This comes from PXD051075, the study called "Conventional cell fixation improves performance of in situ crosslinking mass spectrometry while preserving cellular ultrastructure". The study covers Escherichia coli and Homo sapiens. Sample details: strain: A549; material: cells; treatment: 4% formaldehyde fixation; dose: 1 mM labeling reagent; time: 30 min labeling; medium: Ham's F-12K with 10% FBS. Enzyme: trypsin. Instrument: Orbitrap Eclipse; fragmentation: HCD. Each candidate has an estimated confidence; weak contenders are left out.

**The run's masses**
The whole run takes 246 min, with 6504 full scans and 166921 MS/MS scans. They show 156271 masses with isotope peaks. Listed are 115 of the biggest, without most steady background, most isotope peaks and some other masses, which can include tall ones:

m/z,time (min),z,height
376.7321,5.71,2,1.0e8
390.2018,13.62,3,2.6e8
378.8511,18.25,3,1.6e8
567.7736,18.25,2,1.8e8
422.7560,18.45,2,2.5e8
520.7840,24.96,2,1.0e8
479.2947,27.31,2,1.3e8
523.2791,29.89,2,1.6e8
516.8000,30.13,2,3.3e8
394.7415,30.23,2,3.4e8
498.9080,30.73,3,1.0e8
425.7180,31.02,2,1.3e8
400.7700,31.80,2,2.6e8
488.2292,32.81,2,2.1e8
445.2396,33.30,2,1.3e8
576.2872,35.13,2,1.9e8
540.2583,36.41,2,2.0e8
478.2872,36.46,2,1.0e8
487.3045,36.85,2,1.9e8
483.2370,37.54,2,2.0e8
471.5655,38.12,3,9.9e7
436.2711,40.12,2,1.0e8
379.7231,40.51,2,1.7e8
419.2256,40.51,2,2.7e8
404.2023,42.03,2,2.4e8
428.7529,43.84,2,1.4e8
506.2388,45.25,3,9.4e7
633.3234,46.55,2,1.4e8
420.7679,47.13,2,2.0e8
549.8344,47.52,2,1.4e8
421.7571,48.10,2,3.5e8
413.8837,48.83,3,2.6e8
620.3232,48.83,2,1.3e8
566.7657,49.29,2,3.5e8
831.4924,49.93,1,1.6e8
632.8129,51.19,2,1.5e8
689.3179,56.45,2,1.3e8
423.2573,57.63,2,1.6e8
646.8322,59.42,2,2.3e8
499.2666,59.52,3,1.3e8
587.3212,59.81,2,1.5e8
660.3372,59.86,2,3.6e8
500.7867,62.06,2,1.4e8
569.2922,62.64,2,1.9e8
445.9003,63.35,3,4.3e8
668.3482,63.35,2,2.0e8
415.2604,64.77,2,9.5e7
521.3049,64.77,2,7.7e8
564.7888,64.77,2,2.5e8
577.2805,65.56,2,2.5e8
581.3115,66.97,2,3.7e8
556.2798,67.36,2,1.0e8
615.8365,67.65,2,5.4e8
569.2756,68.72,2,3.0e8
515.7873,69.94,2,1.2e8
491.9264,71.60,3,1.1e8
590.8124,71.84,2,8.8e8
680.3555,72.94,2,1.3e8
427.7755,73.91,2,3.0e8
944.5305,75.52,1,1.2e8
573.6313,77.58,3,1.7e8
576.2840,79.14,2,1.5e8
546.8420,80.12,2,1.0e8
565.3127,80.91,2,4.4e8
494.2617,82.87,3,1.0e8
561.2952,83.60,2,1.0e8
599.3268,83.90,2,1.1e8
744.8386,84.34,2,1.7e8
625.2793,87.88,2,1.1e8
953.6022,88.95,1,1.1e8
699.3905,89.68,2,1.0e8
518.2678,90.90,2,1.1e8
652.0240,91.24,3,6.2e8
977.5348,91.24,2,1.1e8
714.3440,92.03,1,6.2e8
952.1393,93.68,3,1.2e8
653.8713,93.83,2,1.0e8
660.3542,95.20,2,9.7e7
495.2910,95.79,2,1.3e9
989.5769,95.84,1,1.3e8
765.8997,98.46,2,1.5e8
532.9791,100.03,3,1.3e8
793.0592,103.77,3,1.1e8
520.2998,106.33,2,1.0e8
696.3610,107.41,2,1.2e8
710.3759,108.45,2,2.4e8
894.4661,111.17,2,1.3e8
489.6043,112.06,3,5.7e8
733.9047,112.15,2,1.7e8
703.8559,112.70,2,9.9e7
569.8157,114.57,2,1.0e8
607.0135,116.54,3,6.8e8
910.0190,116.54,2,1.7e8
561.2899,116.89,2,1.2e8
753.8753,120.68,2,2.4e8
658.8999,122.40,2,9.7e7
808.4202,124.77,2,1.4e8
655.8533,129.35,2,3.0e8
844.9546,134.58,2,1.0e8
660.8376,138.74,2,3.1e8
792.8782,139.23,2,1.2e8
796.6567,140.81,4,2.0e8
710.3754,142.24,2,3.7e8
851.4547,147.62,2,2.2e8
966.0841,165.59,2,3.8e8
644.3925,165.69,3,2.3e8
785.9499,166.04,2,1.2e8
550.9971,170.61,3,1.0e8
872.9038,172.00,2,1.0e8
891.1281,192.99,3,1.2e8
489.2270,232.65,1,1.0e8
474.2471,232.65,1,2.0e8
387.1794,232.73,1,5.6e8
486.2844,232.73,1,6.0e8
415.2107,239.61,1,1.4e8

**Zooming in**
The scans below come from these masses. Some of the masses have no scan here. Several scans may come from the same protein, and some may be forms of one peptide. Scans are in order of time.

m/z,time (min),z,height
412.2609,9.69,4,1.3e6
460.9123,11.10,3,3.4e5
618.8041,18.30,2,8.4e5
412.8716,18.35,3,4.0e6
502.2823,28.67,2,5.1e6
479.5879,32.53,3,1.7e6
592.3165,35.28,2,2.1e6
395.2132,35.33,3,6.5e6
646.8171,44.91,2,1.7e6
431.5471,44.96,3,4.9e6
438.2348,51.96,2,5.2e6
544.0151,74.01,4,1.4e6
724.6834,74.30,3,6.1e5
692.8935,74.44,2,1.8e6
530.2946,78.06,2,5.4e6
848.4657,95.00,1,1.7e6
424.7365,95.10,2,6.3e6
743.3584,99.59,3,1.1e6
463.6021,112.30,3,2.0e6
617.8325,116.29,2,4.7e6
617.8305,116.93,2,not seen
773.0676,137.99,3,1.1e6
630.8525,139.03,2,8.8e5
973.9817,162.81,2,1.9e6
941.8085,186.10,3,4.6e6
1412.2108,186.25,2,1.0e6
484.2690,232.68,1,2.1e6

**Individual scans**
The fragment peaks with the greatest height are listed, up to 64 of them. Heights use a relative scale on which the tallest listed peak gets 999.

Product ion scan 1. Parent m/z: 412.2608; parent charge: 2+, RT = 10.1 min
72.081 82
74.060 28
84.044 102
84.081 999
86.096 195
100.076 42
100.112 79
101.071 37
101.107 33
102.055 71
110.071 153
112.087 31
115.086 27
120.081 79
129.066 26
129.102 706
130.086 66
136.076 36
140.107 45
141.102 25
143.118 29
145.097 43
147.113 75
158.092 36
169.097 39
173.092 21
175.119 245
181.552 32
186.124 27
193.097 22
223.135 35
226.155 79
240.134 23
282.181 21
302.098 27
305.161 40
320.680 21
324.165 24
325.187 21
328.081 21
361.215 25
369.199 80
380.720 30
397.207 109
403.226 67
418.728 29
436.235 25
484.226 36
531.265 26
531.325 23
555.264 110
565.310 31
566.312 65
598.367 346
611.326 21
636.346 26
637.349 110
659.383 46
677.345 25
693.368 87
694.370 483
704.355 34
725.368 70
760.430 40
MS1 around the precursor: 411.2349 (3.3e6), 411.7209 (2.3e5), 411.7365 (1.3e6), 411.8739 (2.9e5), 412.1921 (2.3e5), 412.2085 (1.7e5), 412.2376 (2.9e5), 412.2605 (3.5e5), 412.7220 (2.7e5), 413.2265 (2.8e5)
Peptide: no peptide assigned

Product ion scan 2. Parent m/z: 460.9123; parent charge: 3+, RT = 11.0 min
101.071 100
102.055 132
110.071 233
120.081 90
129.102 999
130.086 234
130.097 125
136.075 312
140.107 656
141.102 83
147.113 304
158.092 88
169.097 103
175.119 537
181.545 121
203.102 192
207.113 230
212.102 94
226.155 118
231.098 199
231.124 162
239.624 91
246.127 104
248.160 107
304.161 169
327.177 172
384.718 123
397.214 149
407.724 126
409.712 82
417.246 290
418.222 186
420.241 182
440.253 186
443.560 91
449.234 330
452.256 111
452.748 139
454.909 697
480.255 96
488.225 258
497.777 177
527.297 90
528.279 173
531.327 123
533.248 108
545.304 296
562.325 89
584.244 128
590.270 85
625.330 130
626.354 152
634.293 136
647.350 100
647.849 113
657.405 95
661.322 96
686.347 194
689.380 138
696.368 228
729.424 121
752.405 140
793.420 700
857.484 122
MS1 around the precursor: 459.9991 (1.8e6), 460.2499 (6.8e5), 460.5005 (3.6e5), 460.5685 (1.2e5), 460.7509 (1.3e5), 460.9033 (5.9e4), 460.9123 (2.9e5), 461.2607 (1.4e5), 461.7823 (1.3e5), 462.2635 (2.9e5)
Peptide: EEKHQK(+56.03)QLER
Match probability: 90%
Ions assigned: 454.91: parent-H2O+++, 175.12: y1, 545.30: y4, 417.25: y3, 110.07: H immonium, 231.10: a2, 420.24: y6-H2O++, 497.78: y7++, 528.28: y4-NH3, 304.16: y2, 634.29: b5-H2O, 102.06: a1, 857.48: y6, 729.42: y5, 101.07: Q immonium, 527.30: y4-H2O, 158.09: y1-NH3, 409.71: b6-H2O++

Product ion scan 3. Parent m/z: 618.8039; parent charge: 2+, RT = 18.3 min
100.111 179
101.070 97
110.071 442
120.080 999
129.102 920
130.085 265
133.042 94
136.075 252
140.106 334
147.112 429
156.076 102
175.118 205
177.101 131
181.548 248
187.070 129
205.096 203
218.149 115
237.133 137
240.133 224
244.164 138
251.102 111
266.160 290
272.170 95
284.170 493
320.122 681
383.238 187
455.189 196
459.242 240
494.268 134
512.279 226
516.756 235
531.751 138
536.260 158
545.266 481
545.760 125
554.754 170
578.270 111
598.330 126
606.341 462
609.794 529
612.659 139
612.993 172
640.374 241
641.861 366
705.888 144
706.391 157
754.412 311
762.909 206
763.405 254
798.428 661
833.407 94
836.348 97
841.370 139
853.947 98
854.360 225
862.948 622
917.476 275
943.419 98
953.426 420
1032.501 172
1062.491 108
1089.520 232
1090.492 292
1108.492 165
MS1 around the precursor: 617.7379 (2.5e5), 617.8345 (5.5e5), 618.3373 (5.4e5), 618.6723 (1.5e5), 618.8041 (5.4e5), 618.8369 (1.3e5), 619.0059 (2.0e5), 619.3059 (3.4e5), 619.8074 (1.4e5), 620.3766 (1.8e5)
Peptide: FGDYNKEVHK
Match probability: 99%
Ions assigned: 120.08: F immonium, 129.10: y1-H2O, 320.12: b3, 609.79: parent-H2O++, 284.17: y2, 545.27: y9++, 110.07: H immonium, 147.11: y1, 953.43: b8, 754.41: y6, 1090.49: b9, 266.16: y2-H2O, 917.48: y7, 130.09: y1-NH3, 136.08: Y immonium, 640.37: y5, 459.24: y7++, 516.76: y8++, 1089.52: y9, 512.28: y4, 854.36: b7, 205.10: b2, 383.24: y3, 1032.50: y8, 536.26: y9-H2O++, 237.13: VH internal, 494.27: y4-H2O, 177.10: a2, 1062.49: a9, 836.35: b7-H2O

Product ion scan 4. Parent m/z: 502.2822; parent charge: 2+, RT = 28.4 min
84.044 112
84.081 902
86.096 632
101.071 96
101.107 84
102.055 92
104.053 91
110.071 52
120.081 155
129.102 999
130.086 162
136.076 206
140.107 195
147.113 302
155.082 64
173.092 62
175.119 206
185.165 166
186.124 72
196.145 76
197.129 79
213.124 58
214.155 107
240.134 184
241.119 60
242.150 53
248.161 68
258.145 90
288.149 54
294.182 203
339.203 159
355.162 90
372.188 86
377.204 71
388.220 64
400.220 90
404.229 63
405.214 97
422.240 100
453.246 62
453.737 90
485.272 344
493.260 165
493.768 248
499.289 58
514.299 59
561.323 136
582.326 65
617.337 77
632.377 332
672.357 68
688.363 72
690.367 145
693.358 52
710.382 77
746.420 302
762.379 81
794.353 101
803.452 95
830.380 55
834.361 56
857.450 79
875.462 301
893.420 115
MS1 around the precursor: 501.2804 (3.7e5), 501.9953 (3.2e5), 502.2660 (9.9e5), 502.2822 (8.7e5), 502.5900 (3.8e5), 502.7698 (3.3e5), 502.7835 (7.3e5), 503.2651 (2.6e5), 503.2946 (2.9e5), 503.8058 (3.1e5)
Peptide: KENPLQFK
Match probability: 99%
Ions assigned: 129.10: y1-H2O, 84.08: K-NH3 immonium, 86.10: L/I immonium, 632.38: y5, 746.42: y6, 147.11: y1, 875.46: y7, 493.77: parent-NH3++, 294.18: y2, 240.13: b2-H2O, 130.09: y1-NH3, 339.20: PLQ internal, 120.08: F immonium, 84.04: E-H2O immonium, 422.24: y3, 405.21: y3-NH3, 101.07: Q immonium, 102.06: E immonium, 355.16: b3-NH3, 258.15: b2, 372.19: b3, 101.11: a1, 857.45: b7, 710.38: b6, 582.33: b5, 404.23: y3-H2O, 453.25: NPLQ internal, 241.12: b2-NH3, 693.36: b6-NH3

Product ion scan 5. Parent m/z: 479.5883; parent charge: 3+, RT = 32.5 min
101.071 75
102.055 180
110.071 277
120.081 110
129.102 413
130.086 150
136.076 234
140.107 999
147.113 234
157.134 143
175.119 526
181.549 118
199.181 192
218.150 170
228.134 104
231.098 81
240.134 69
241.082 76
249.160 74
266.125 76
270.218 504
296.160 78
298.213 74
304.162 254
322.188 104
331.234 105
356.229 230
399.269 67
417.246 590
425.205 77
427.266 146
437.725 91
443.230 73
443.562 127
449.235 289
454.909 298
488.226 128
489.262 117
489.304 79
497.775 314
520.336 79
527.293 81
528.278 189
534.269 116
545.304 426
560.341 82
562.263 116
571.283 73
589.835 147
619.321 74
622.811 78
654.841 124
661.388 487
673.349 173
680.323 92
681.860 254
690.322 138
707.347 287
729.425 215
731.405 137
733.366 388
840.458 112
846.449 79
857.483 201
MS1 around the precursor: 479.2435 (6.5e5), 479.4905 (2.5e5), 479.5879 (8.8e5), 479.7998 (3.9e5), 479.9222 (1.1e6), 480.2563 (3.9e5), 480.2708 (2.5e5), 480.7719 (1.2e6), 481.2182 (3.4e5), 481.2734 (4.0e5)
Compared with scan 2, the neutral mass is about 56.03 Da heavier. The peaks in common include that scan's y1, y2, y3, y4, y5, y6 and y7++.
Peptide: EEK(+56.03)HQK(+56.03)QLER
Match probability: 90%
Ions assigned: 417.25: y3, 175.12: y1, 545.30: y4, 497.78: y7++, 110.07: H immonium, 304.16: y2, 729.43: y5, 857.48: y6, 528.28: y4-NH3, 102.06: a1, 589.84: y8++, 690.32: b5-H2O, 489.26: y7-NH3++, 562.26: b4-H2O, 840.46: y6-NH3, 437.73: b6-H2O++, 231.10: a2, 527.29: y4-H2O, 622.81: b9-H2O++, 425.21: b3-H2O, 241.08: b2-H2O, 101.07: Q immonium

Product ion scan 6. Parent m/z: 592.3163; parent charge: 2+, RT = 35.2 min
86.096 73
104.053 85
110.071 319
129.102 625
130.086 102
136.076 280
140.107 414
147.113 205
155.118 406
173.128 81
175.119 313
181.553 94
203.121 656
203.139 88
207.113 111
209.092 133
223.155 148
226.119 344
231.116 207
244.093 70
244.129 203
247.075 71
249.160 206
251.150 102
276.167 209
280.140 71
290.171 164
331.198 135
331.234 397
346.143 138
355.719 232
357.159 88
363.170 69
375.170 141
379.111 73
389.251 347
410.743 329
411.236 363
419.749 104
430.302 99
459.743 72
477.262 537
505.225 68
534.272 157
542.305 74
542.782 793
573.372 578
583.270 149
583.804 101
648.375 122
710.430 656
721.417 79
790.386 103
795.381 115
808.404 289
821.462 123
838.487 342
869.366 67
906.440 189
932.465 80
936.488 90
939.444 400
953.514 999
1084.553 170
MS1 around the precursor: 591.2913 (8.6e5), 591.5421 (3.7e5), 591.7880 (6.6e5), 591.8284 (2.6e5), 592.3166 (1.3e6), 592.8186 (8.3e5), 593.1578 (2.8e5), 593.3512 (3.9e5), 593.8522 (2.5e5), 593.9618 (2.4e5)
Peptide: VMDQHK(+56.03)LTR
Match probability: 90%
Ions assigned: 953.51: y7, 542.78: y8++, 710.43: y5, 203.12: a2, 573.37: y4, 477.26: y7++, 411.24: y6-NH3++, 389.25: y3, 838.49: y6, 410.74: y6-H2O++, 110.07: H immonium, 175.12: y1, 355.72: y5++, 276.17: y2, 231.12: b2, 1084.55: y8, 534.27: y8-NH3++, 346.14: b3, 821.46: y6-NH3, 795.38: b6, 419.75: y6++, 583.80: parent-NH3++, 936.49: y7-NH3, 104.05: M immonium, 86.10: L/I immonium, 247.08: MD internal, 244.09: DQ internal

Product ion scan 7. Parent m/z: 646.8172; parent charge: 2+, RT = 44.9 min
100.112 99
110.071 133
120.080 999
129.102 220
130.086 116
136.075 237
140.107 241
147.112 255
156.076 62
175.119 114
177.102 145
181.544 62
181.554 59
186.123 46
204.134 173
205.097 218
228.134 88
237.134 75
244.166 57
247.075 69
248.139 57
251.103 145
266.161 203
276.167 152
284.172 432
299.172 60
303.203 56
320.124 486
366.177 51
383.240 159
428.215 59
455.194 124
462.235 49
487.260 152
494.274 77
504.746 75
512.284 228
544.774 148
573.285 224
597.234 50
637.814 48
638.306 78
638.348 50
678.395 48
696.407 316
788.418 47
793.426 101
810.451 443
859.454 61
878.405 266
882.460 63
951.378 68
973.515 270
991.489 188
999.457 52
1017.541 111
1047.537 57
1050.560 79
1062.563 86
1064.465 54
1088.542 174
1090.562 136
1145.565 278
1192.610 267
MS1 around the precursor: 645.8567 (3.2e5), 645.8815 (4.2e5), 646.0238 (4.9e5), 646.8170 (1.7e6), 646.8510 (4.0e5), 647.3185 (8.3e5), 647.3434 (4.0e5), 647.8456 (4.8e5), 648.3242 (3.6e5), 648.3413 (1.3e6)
Relative to scan 3, this peptide measures about 56.03 Da heavier. Recurring here: scan 3's b2, b3, y1, y2, y3 and y4. Shifted by that mass, divided by the ion's charge: that scan's y5 to 696.41, y6 to 810.45, y7 to 973.52, y7++ to 487.26, y8 to 1088.54.
Peptide: FGDYNK(+56.03)EVHK
Match probability: 90%
Ions assigned: 120.08: F immonium, 320.12: b3, 810.45: y6, 284.17: y2, 696.41: y5, 1145.57: y9, 973.52: y7, 147.11: y1, 136.08: Y immonium, 512.28: y4, 573.29: y9++, 129.10: y1-H2O, 205.10: b2, 266.16: y2-H2O, 1088.54: y8, 383.24: y3, 487.26: y7++, 544.77: y8++, 177.10: a2, 110.07: H immonium, 130.09: y1-NH3, 793.43: y6-NH3, 638.31: parent-NH3++, 494.27: y4-H2O, 237.13: VH internal, 299.17: NK(+56.03) internal, 428.22: NK(+56.03)E internal, 366.18: EVH internal, 597.23: b5, 462.24: YNK(+56.03) internal, 678.40: y5-H2O, 637.81: parent-H2O++

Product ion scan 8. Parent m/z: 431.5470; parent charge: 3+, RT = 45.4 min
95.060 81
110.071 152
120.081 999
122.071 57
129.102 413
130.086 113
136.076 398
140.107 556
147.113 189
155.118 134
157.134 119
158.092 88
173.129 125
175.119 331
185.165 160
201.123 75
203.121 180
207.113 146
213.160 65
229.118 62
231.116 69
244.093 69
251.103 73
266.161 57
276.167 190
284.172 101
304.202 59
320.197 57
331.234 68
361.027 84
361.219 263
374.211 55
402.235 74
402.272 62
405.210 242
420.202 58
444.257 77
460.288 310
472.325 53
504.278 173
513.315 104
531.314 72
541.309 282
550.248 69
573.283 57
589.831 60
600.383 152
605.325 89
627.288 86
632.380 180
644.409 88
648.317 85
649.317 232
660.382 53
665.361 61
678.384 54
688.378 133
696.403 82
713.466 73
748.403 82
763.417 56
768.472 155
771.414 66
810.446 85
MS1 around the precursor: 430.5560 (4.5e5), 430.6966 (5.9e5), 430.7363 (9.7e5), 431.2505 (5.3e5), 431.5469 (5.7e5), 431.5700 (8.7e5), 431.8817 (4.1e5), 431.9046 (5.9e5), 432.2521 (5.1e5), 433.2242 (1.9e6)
The same neutral mass as scan 7, at another charge and at about the same time. Recurring here: scan 7's y1, y2, y5, y6 and y9++.
Peptide: FGDYNK(+56.03)EVHK
Match probability: 70%
Ions assigned: 120.08: F immonium, 129.10: y1-H2O, 136.08: Y immonium, 147.11: y1, 110.07: H immonium, 130.09: y1-NH3, 284.17: y2, 810.45: y6, 696.40: y5, 573.28: y9++, 266.16: y2-H2O

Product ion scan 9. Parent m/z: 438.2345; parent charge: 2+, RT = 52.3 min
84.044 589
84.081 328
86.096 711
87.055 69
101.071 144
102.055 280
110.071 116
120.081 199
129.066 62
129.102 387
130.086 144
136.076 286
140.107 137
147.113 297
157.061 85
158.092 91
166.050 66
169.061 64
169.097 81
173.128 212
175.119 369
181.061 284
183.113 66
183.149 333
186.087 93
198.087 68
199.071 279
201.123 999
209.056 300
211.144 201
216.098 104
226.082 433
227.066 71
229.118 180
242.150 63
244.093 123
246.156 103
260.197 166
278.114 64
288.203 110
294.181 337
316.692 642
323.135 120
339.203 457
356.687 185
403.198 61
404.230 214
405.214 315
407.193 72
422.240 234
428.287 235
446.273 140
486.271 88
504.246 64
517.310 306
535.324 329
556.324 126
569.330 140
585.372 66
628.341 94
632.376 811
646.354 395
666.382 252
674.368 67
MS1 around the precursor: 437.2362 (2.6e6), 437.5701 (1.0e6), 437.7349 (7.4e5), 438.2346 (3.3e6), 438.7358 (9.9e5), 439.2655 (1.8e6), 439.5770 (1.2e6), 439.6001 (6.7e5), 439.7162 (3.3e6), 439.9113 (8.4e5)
Compared with scan 4, the neutral mass is about 128.10 Da lighter. Recurring here: scan 4's y1, y2, y3 and y5. Moved by the same mass: scan 4's b3 to 244.09 (b2 here).
Peptide: ENPLQFK
Match probability: 99%
Ions assigned: 632.38: y5, 86.10: L/I immonium, 316.69: y5++, 84.04: E-H2O immonium, 339.20: PLQ internal, 226.08: b2-H2O, 129.10: y1-H2O, 294.18: y2, 535.32: y4, 84.08: K-NH3 immonium, 405.21: y3-NH3, 147.11: y1, 102.06: a1, 422.24: y3, 404.23: y3-H2O, 120.08: F immonium, 130.09: y1-NH3, 101.07: Q immonium, 244.09: b2, 323.14: b3-H2O, 216.10: a2, 486.27: PLQF internal, 227.07: b2-NH3, 87.06: N immonium

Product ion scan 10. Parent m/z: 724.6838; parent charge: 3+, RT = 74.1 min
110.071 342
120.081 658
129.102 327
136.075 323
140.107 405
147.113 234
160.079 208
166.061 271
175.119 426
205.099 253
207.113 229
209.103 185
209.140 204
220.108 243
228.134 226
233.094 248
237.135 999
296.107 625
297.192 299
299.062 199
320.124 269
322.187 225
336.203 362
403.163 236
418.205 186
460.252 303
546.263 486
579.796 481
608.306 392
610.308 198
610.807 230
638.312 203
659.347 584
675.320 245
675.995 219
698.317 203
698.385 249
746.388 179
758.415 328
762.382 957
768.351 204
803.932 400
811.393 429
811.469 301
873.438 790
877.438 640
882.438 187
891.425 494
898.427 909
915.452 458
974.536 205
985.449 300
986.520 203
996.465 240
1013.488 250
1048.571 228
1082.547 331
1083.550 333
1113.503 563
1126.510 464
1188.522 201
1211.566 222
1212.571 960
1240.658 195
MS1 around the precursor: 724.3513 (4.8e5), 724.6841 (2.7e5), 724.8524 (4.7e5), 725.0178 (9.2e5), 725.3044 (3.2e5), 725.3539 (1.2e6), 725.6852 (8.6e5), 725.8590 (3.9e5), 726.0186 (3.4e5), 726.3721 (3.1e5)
Peptide: FGDYNKEVHK(+56.03)SGYLSSER
Match probability: 40%
Ions assigned: 898.43: y8, 120.08: F immonium, 891.43: b15++, 811.39: y7, 175.12: y1, 110.07: H immonium, 1083.55: y9 isotope, 1082.55: y9, 136.08: Y immonium, 320.12: b3, 205.10: b2, 610.81: y10++ isotope, 610.31: y10++

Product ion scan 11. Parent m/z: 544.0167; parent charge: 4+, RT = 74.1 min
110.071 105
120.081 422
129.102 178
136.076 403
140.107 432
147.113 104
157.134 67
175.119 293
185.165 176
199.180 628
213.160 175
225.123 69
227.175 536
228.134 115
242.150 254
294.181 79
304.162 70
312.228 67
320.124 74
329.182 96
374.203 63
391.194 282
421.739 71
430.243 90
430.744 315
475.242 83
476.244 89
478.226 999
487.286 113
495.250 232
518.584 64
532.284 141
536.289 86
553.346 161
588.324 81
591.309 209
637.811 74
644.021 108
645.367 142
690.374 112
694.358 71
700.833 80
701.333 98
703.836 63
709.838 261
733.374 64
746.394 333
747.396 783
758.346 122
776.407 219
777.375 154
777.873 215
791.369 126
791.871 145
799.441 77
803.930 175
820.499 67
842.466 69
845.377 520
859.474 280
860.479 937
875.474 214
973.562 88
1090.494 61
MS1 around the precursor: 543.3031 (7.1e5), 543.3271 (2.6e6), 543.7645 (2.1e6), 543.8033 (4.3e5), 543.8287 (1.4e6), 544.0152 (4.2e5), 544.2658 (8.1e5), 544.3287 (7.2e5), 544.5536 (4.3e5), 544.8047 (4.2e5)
Peptide: FGDYNKEVHK(+56.03)SGYLSSER with an M+1 precursor
Match probability: 80%
Not ruled out: FGDYNK(+56.03)EVHKSGYLSSER with an M+1 precursor (confidence 10%)
Ions assigned (first sequence): 478.23: y4, 120.08: F immonium, 136.08: Y immonium, 175.12: y1, 391.19: y3, 709.84: b12++, 591.31: y5, 791.87: b13++ isotope, 791.37: b13++, 110.07: H immonium, 701.33: b12-H2O++ isotope, 329.18: K(+56.03)SG internal, 700.83: b12-H2O++, 320.12: b3, 637.81: b10++, 304.16: y2, 1090.49: b9

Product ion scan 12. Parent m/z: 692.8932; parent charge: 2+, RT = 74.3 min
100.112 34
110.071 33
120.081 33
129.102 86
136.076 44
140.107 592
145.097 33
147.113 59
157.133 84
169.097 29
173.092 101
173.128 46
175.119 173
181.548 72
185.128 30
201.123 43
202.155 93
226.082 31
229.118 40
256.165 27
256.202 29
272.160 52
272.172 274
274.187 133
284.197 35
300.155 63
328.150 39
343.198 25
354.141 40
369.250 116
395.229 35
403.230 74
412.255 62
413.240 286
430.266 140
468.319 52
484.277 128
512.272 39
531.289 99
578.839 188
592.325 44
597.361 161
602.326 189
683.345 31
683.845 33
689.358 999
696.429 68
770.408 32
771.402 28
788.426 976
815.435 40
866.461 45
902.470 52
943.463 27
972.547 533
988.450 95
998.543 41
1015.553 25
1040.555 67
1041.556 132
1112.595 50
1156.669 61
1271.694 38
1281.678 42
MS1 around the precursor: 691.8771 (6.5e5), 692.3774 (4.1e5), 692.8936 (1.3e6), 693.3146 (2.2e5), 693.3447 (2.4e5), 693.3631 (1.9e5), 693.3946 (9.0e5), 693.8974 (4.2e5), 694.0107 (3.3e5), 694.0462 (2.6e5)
Peptide: LDK(+56.03)K(+56.03)VSAQEVR
Match probability: 90%
Ions assigned: 689.36: y6, 788.43: y7, 972.55: y8, 413.24: b3, 602.33: y5, 578.84: y9++, 175.12: y1, 597.36: b4, 274.19: y2, 484.28: DK(+56.03)K(+56.03) internal, 369.25: K(+56.03)K(+56.03) internal, 531.29: y4, 403.23: y3, 696.43: b5, 300.16: DK(+56.03) internal, 1156.67: y9, 468.32: K(+56.03)K(+56.03)V internal, 272.16: DK(+56.03)-CO internal, 201.12: a2, 229.12: b2, 1271.69: y10, 284.20: K(+56.03)V internal, 395.23: b3-H2O, 256.20: K(+56.03)V-CO internal, 771.40: y7-NH3

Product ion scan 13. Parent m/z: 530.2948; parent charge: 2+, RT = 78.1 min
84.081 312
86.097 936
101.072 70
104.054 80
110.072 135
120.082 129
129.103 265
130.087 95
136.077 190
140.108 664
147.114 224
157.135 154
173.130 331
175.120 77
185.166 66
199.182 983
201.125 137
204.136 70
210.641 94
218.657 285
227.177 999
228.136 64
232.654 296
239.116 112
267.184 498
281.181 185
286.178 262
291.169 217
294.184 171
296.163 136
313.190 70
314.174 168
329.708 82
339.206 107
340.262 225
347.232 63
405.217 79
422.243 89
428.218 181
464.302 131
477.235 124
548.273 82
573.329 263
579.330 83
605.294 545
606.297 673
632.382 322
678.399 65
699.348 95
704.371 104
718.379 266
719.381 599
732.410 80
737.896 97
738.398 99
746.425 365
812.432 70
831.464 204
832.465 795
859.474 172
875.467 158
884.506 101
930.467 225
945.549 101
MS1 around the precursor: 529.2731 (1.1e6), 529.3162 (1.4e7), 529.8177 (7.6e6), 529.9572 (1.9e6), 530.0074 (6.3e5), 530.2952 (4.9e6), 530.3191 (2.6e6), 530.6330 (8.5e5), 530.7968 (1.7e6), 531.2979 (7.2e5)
Against scan 4, this peptide measures about 56.03 Da heavier. The peaks in common include scan 4's y1, y2, y3, y5, y6 and y7. Moved by the same mass: scan 4's b2 to 314.17, b3 to 428.22.
Peptide: K(+56.03)ENPLQFK
Match probability: 90%
Ions assigned: 86.10: L/I immonium, 746.43: y6, 632.38: y5, 84.08: K-NH3 immonium, 129.10: y1-H2O, 286.18: a2, 147.11: y1, 428.22: b3, 294.18: y2, 314.17: b2, 875.47: y7, 157.14: a1, 296.16: b2-H2O, 120.08: F immonium, 339.21: PLQ internal, 130.09: y1-NH3, 422.24: y3, 405.22: y3-NH3, 101.07: Q immonium

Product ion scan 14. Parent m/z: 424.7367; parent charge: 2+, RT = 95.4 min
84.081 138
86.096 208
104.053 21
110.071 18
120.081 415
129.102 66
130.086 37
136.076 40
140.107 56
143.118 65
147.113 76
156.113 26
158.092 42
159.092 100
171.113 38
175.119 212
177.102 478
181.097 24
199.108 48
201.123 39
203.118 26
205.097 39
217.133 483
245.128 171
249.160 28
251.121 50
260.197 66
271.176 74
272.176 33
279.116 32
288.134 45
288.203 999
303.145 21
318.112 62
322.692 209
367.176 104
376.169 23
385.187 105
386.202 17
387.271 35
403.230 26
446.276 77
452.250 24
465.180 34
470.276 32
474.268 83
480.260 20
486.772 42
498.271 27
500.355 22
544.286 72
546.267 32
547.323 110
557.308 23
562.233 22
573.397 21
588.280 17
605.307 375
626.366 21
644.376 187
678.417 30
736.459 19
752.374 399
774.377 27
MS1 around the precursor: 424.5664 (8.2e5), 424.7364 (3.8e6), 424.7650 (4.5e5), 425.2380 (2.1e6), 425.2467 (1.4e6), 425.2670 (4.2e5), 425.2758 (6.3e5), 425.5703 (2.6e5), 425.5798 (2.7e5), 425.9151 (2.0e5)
Peptide: GFPTWLK
Match probability: 95%
Ions assigned: 177.10: a2, 120.08: F immonium, 322.69: y5++, 86.10: L/I immonium, 644.38: y5, 84.08: K-NH3 immonium, 547.32: y4, 385.19: b4-H2O, 159.09: W immonium, 446.28: y3, 147.11: y1, 129.10: y1-H2O, 260.20: y2, 205.10: b2, 130.09: y1-NH3, 498.27: PTWL internal, 626.37: y5-H2O
Probably mixed in: YRPELDLVLR, charge 3, m/z 425.25; its peaks: 175.12: y1, 288.20: y2, 387.27: y3, 500.36: y4, 546.27: b4, 774.38: b6

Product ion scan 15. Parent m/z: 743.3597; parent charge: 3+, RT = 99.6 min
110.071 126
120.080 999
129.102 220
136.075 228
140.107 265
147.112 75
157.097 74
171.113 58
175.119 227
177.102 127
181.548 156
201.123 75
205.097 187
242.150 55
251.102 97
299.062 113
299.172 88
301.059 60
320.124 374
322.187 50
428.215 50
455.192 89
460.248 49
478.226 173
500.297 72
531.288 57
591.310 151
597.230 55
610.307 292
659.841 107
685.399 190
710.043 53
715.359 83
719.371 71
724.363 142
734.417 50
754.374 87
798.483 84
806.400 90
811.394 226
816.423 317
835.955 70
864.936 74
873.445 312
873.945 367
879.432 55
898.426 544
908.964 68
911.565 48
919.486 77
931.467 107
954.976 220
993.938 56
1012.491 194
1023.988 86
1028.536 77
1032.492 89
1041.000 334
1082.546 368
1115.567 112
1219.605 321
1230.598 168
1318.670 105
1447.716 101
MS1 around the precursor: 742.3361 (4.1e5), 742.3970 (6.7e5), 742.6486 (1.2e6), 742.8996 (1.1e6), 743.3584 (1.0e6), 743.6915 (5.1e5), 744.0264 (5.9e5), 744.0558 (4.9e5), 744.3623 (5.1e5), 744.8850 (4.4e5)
Against scan 7, this peptide measures about 935.44 Da heavier. Shared peaks include that scan's b2, b3 and b5. Moved by the same mass, divided by the ion's charge: that scan's y1 to 1082.55 (y9 here), y2 to 1219.61 (y10 here), y3 to 1318.67 (y11 here), y4 to 1447.72 (y12 here), y7++ to 954.98 (y15++ here).
Peptide: FGDYNK(+56.03)EVHK(+56.03)SGYLSSER
Match probability: 90%
Ions assigned: 120.08: F immonium, 898.43: y8, 320.12: b3, 1082.55: y9, 873.95: y14++ isotope, 1041.00: y17++, 1219.61: y10, 816.42: y13++, 873.45: y14++, 610.31: y10++, 136.08: Y immonium, 175.12: y1, 811.39: y7, 954.98: y15++, 1012.49: y16++, 205.10: b2, 478.23: y4, 591.31: y5, 724.36: y12++, 177.10: a2, 110.07: H immonium, 659.84: y11++, 1318.67: y11, 1447.72: y12, 1032.49: y17-NH3++, 299.17: NK(+56.03) internal, 754.37: y6, 715.36: y12-H2O++, 201.12: LS internal, 864.94: y14-NH3++, 597.23: b5, 428.22: NK(+56.03)E internal, 322.19: HK(+56.03) internal

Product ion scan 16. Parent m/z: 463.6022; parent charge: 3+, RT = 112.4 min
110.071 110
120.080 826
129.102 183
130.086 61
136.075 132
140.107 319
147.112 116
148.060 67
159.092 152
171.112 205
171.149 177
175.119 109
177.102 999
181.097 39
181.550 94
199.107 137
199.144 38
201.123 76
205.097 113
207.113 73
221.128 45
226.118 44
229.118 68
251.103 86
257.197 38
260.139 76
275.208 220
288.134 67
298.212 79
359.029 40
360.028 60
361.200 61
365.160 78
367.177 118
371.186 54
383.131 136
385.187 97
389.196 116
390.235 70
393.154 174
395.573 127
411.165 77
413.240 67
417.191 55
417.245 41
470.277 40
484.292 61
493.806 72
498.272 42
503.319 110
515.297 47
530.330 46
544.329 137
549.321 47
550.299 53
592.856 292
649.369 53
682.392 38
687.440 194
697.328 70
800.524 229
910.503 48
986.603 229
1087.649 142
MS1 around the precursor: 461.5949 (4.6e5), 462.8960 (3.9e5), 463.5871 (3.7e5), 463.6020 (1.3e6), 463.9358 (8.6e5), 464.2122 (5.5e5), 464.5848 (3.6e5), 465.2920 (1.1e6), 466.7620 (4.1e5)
Compared with scan 14, the neutral mass is about 540.33 Da heavier. Recurring here: scan 14's b2 and y1. Moved by the same mass, divided by the ion's charge: that scan's y2 to 800.52 (y6 here), y3 to 986.60 (y7 here), y4 to 1087.65 (y8 here), y5++ to 592.86 (y9++ here).
Peptide: GFPTWLK(+56.03)LDKK
Match probability: 90%
Ions assigned: 177.10: a2, 120.08: F immonium, 592.86: y9++, 986.60: y7, 800.52: y6, 275.21: y2, 171.11: PT-CO internal, 687.44: y5, 129.10: y1-H2O, 159.09: W immonium, 1087.65: y8, 544.33: y8++, 199.11: PT internal, 395.57: y9+++, 147.11: y1, 205.10: b2, 503.32: y4, 385.19: b4-H2O, 298.21: LK(+56.03) internal, 201.12: LD-CO internal, 260.14: TW-CO internal, 493.81: y7++, 390.24: y3, 229.12: LD internal, 288.13: TW internal, 413.24: K(+56.03)LD internal, 130.09: y1-NH3, 484.29: WLK(+56.03) internal, 498.27: PTWL internal, 181.10: PT-H2O internal, 257.20: y2-H2O, 682.39: PTWLK(+56.03) internal

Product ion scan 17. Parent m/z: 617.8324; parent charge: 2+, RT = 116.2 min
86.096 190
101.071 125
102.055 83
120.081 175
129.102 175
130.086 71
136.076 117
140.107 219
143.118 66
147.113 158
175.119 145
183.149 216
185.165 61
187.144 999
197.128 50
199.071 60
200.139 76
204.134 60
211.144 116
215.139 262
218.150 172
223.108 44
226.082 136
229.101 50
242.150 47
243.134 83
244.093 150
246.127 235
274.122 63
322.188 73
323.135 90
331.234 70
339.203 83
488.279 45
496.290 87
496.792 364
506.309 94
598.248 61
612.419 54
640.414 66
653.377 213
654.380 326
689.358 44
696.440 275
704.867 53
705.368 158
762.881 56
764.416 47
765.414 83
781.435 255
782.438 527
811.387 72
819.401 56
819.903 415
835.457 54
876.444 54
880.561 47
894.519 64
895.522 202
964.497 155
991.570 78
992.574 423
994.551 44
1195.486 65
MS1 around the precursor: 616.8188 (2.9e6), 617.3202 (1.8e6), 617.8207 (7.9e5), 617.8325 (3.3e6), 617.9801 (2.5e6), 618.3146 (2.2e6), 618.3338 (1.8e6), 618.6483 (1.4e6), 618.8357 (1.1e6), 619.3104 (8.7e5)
Compared with scan 9, this peptide measures about 359.20 Da heavier. The peaks in common include scan 9's b2. Shifted by that mass: scan 9's y1 to 506.31 (y3 here), y2 to 653.38 (y4 here), y3 to 781.44 (y5 here), y4 to 894.52 (y6 here), y5 to 991.57 (y7 here).
Peptide: ENPLQFK(+56.03)FR
Match probability: 90%
Ions assigned: 781.44: y5, 653.38: y4, 86.10: L/I immonium, 120.08: F immonium, 244.09: b2, 175.12: y1, 226.08: b2-H2O, 101.07: Q immonium, 506.31: y3, 323.14: b3-H2O, 496.29: y7++, 102.06: a1, 339.20: PLQ internal, 991.57: y7, 322.19: y2, 894.52: y6, 764.42: y5-NH3

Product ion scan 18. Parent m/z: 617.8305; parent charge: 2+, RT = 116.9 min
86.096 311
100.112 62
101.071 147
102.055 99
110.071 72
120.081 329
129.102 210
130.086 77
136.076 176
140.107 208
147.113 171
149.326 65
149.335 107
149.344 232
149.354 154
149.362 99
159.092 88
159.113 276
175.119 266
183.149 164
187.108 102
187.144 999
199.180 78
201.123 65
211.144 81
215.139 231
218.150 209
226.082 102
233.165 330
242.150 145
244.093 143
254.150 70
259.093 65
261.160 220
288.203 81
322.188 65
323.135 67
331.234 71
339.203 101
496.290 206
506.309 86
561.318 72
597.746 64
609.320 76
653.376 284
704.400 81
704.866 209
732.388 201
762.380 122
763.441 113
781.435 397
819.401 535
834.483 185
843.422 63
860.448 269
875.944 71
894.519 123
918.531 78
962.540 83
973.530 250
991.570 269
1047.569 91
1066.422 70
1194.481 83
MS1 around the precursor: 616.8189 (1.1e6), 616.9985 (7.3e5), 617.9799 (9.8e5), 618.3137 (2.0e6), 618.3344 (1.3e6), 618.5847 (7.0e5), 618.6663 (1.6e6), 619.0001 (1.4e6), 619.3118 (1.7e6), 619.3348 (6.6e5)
Same precursor as scan 17. Recurring here: scan 17's y1, y2, y3, y4, y5, y6, y7 and y7++.
Peptide: ENPLQFK(+56.03)FR
Match probability: 90%
Ions assigned: 781.44: y5, 120.08: F immonium, 86.10: L/I immonium, 653.38: y4, 991.57: y7, 175.12: y1, 496.29: y7++, 101.07: Q immonium, 244.09: b2, 894.52: y6, 226.08: b2-H2O, 339.20: PLQ internal, 102.06: a1, 506.31: y3, 609.32: parent-NH3++, 323.14: b3-H2O, 322.19: y2

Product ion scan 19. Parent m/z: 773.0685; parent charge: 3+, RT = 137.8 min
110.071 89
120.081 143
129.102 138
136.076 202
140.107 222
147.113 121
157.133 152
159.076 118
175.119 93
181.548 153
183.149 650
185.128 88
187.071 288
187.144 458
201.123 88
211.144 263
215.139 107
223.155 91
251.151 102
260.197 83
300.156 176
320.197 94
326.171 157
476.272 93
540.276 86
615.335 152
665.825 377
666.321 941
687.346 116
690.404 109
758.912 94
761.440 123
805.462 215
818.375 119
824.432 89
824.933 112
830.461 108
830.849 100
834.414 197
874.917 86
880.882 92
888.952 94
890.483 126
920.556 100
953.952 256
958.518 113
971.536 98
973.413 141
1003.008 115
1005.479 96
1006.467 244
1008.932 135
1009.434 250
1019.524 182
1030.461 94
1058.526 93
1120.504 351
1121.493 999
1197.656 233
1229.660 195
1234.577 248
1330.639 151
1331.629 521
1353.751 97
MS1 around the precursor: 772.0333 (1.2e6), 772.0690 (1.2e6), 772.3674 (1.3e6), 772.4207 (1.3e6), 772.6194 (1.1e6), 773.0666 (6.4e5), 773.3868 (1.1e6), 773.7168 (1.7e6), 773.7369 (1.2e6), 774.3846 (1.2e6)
Peptide: IAQDLEMYGINYFEIKNKK
Match probability: 90%
Ions assigned: 136.08: Y immonium, 157.13: a2, 120.08: F immonium, 129.10: y1-H2O, 147.11: y1, 1003.01: y16++, 824.93: y13++ isotope, 1353.75: y11, 758.91: y12++, 888.95: y14++, 1058.53: y17-NH3++, 824.43: y13++, 185.13: b2
Probably mixed in: TIPIDGNFFTYTR, charge 2, m/z 772.89; its peaks: 175.12: y1, 215.14: b2, 540.28: y4, 687.35: y5, 834.41: y6, 1005.48: y8, 1120.50: y9, 1330.64: y11

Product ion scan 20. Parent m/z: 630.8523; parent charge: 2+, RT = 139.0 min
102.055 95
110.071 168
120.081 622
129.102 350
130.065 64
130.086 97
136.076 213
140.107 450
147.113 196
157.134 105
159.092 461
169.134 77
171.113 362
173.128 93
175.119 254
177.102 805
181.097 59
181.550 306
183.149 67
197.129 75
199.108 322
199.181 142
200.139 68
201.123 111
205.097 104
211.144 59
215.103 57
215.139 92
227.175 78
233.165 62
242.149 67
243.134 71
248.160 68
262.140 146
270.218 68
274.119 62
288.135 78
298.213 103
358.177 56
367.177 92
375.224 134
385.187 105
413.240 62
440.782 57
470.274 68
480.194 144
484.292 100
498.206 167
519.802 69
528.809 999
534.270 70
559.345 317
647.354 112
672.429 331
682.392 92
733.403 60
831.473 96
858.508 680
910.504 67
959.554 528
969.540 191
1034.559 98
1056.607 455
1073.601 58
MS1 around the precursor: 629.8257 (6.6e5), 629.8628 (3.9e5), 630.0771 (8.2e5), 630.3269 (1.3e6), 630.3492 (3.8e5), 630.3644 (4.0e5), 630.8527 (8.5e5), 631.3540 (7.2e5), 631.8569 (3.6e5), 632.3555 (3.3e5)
Compared with scan 16, the neutral mass is about 128.09 Da lighter. The peaks in common include that scan's b2 and y1. Shifted by that mass: scan 16's y3 to 262.14 (y2 here), y4 to 375.22 (y3 here), y5 to 559.35 (y4 here), y6 to 672.43 (y5 here), y7 to 858.51 (y6 here).
Peptide: GFPTWLK(+56.03)LDK
Match probability: 90%
Ions assigned: 528.81: y8++, 177.10: a2, 858.51: y6, 120.08: F immonium, 959.55: y7, 159.09: W immonium, 1056.61: y8, 171.11: PT-CO internal, 129.10: y1-H2O, 672.43: y5, 199.11: PT internal, 559.35: y4, 147.11: y1, 262.14: y2, 375.22: y3, 385.19: b4-H2O, 205.10: b2, 298.21: LK(+56.03) internal, 484.29: WLK(+56.03) internal, 130.09: y1-NH3, 682.39: PTWLK(+56.03) internal, 288.14: TW internal, 519.80: y8-H2O++, 270.22: LK(+56.03)-CO internal, 413.24: K(+56.03)LD internal, 181.10: PT-H2O internal

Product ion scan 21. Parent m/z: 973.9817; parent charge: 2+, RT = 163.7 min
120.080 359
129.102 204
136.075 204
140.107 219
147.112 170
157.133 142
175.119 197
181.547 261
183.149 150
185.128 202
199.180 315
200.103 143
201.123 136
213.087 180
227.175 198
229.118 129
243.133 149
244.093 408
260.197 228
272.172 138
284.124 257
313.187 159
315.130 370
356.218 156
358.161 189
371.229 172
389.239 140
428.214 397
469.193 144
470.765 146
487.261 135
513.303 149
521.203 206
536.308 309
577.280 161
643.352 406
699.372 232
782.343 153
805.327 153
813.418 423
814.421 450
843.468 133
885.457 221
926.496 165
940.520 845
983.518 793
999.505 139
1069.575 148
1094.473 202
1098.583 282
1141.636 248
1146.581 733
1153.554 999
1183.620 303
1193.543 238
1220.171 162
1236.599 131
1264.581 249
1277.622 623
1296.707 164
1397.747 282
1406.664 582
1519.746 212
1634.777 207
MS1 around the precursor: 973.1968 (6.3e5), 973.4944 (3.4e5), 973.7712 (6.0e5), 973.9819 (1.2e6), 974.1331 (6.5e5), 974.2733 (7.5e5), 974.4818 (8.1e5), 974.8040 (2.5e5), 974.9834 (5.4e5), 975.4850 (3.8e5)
Against scan 19, the neutral mass is about 370.23 Da lighter. The peaks in common include that scan's b2 and y1. Shifted by that mass: scan 19's y11 to 983.52 (y8 here).
Peptide: IAQDLEMYGINYFEIK
Match probability: 99%
Ions assigned: 983.52: y8, 1146.58: y9, 1277.62: y10, 1406.66: y11, 813.42: y6, 428.21: b4, 315.13: AQD internal, 120.08: F immonium, 536.31: y4, 699.37: y5, 260.20: y2, 1519.75: y12, 1634.78: y13, 136.08: Y immonium, 129.10: y1-H2O, 185.13: b2, 358.16: DLE internal, 371.23: y3-H2O, 147.11: y1, 926.50: y7, 313.19: b3, 157.13: a2, 389.24: y3

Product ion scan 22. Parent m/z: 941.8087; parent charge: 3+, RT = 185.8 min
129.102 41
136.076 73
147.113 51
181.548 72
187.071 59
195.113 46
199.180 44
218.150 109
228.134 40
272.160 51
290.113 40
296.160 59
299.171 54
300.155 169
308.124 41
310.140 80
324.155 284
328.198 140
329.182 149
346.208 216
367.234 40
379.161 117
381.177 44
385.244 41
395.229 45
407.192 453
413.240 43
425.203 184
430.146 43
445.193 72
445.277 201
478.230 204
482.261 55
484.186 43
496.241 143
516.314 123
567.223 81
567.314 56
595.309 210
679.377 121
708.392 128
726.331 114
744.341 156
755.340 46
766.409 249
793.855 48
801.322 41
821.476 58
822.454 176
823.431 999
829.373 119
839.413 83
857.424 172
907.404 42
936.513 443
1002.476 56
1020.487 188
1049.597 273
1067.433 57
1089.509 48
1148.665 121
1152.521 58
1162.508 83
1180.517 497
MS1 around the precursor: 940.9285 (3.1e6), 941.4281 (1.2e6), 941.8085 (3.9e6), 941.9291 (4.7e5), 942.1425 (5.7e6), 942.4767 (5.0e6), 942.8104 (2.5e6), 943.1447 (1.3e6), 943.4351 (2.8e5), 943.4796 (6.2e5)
Peptide: EGILSDEIYC(+57.02)PPETAVLLGSYAVQAK
Match probability: 99%
Ions assigned: 823.43: y8, 1180.52: b10, 936.51: y9, 324.16: PPE internal, 1049.60: y10, 766.41: y7, 346.21: y3, 595.31: PPETAV internal, 445.28: y4, 1020.49: b9, 425.20: PPET internal, 822.45: y16++, 857.42: b8, 300.16: b3, 744.34: b7, 329.18: y3-NH3, 496.24: PPETA internal, 328.20: y3-H2O, 516.31: y5, 1148.67: y11, 679.38: y6, 379.16: GSYA internal, 726.33: b7-H2O, 218.15: y2, 839.41: b8-H2O, 1162.51: b10-H2O, 136.08: Y immonium, 445.19: LSDE internal, 187.07: b2, 1152.52: a10, 1002.48: b9-H2O, 482.26: b5-H2O, 299.17: AVQ internal, 272.16: a3, 147.11: y1, 195.11: PP internal, 395.23: b4-H2O, 413.24: b4, 484.19: C(+57.02)PPE internal, 308.12: GSY internal, 385.24: a4, 129.10: y1-H2O, 228.13: VQ internal, 290.11: GSY-H2O internal

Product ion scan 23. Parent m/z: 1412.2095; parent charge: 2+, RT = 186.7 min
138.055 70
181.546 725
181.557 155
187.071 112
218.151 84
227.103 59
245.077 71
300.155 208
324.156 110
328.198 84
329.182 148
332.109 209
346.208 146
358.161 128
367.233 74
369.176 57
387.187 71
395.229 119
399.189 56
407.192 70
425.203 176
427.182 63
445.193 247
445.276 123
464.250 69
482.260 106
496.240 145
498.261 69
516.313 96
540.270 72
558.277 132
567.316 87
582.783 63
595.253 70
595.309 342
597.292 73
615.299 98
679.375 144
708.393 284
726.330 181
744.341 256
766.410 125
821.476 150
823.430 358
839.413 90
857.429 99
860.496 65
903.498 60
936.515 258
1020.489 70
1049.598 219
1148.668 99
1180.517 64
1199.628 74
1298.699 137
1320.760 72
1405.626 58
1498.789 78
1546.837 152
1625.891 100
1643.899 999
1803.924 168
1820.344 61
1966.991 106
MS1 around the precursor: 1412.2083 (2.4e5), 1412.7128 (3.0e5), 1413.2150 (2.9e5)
The same neutral mass as scan 22, at another charge. Recurring here: scan 22's y4, y5, y6, y7, y8, y9, y10 and y11.
Peptide: EGILSDEIYC(+57.02)PPETAVLLGSYAVQAK
Match probability: 98%
Ions assigned: 1643.90: y16, 823.43: y8, 595.31: PPETAV internal, 936.52: y9, 744.34: b7, 445.19: LSDE internal, 1049.60: y10, 332.11: SDE internal, 300.16: b3, 726.33: b7-H2O, 425.20: PPET internal, 1803.92: y17, 1546.84: y15, 329.18: y3-NH3, 346.21: y3, 496.24: PPETA internal, 679.38: y6, 358.16: DEI internal, 766.41: y7, 445.28: y4, 395.23: b4-H2O, 187.07: b2, 324.16: PPE internal, 1966.99: y18, 482.26: b5-H2O, 1625.89: y16-H2O, 857.43: b8, 1148.67: y11, 615.30: b6, 516.31: y5, 839.41: b8-H2O, 218.15: y2, 328.20: y3-H2O, 597.29: b6-H2O, 1320.76: y13, 245.08: DE internal, 1020.49: b9, 1180.52: b10, 227.10: PE internal, 399.19: PETA internal

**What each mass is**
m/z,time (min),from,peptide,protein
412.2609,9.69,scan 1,unknown,-
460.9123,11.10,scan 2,EEKHQK(+56.03)QLER,EZR (or a close relative)
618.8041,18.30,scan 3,FGDYNKEVHK,EZR
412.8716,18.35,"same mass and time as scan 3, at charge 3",FGDYNKEVHK,EZR
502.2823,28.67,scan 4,KENPLQFK,EZR (or a close relative)
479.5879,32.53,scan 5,EEK(+56.03)HQK(+56.03)QLER,EZR (or a close relative)
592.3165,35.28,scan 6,VMDQHK(+56.03)LTR,EZR
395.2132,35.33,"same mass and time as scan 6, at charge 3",VMDQHK(+56.03)LTR,EZR
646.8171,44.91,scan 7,FGDYNK(+56.03)EVHK,EZR
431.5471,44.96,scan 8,FGDYNK(+56.03)EVHK (uncertain),"EZR, if the peptide is right"
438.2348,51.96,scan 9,ENPLQFK,EZR (or a close relative)
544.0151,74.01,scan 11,FGDYNKEVHK(+56.03)SGYLSSER with an M+1 precursor (site uncertain),EZR
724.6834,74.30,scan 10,FGDYNKEVHK(+56.03)SGYLSSER (only a guess),"EZR, if the peptide is right"
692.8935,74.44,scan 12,LDK(+56.03)K(+56.03)VSAQEVR,EZR
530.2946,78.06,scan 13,K(+56.03)ENPLQFK,EZR (or a close relative)
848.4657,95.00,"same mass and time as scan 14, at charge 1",GFPTWLK,EZR
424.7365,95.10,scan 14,GFPTWLK,EZR
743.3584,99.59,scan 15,FGDYNK(+56.03)EVHK(+56.03)SGYLSSER,EZR
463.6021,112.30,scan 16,GFPTWLK(+56.03)LDKK,EZR
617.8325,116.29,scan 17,ENPLQFK(+56.03)FR,EZR (or a close relative)
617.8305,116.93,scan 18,ENPLQFK(+56.03)FR,EZR (or a close relative)
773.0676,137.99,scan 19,IAQDLEMYGINYFEIKNKK,EZR
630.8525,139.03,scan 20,GFPTWLK(+56.03)LDK,EZR
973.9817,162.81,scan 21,IAQDLEMYGINYFEIK,EZR
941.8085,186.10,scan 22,EGILSDEIYC(+57.02)PPETAVLLGSYAVQAK,EZR
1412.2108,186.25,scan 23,EGILSDEIYC(+57.02)PPETAVLLGSYAVQAK,EZR
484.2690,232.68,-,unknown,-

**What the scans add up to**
- Scans 2, 3, 4, 5, 6, 7, 9, 11, 12, 13, 14, 15, 16, 17, 18, 19, 20, 21, 22 and 23: 14 peptides of Ezrin (EZR, P15311). These scans cover residues 54-81, 108-151, 157-165, 194-212 and 311-320 of its 586 residues. 4 of the peptides could also come from a close relative. Scans 8 and 10 may belong here too.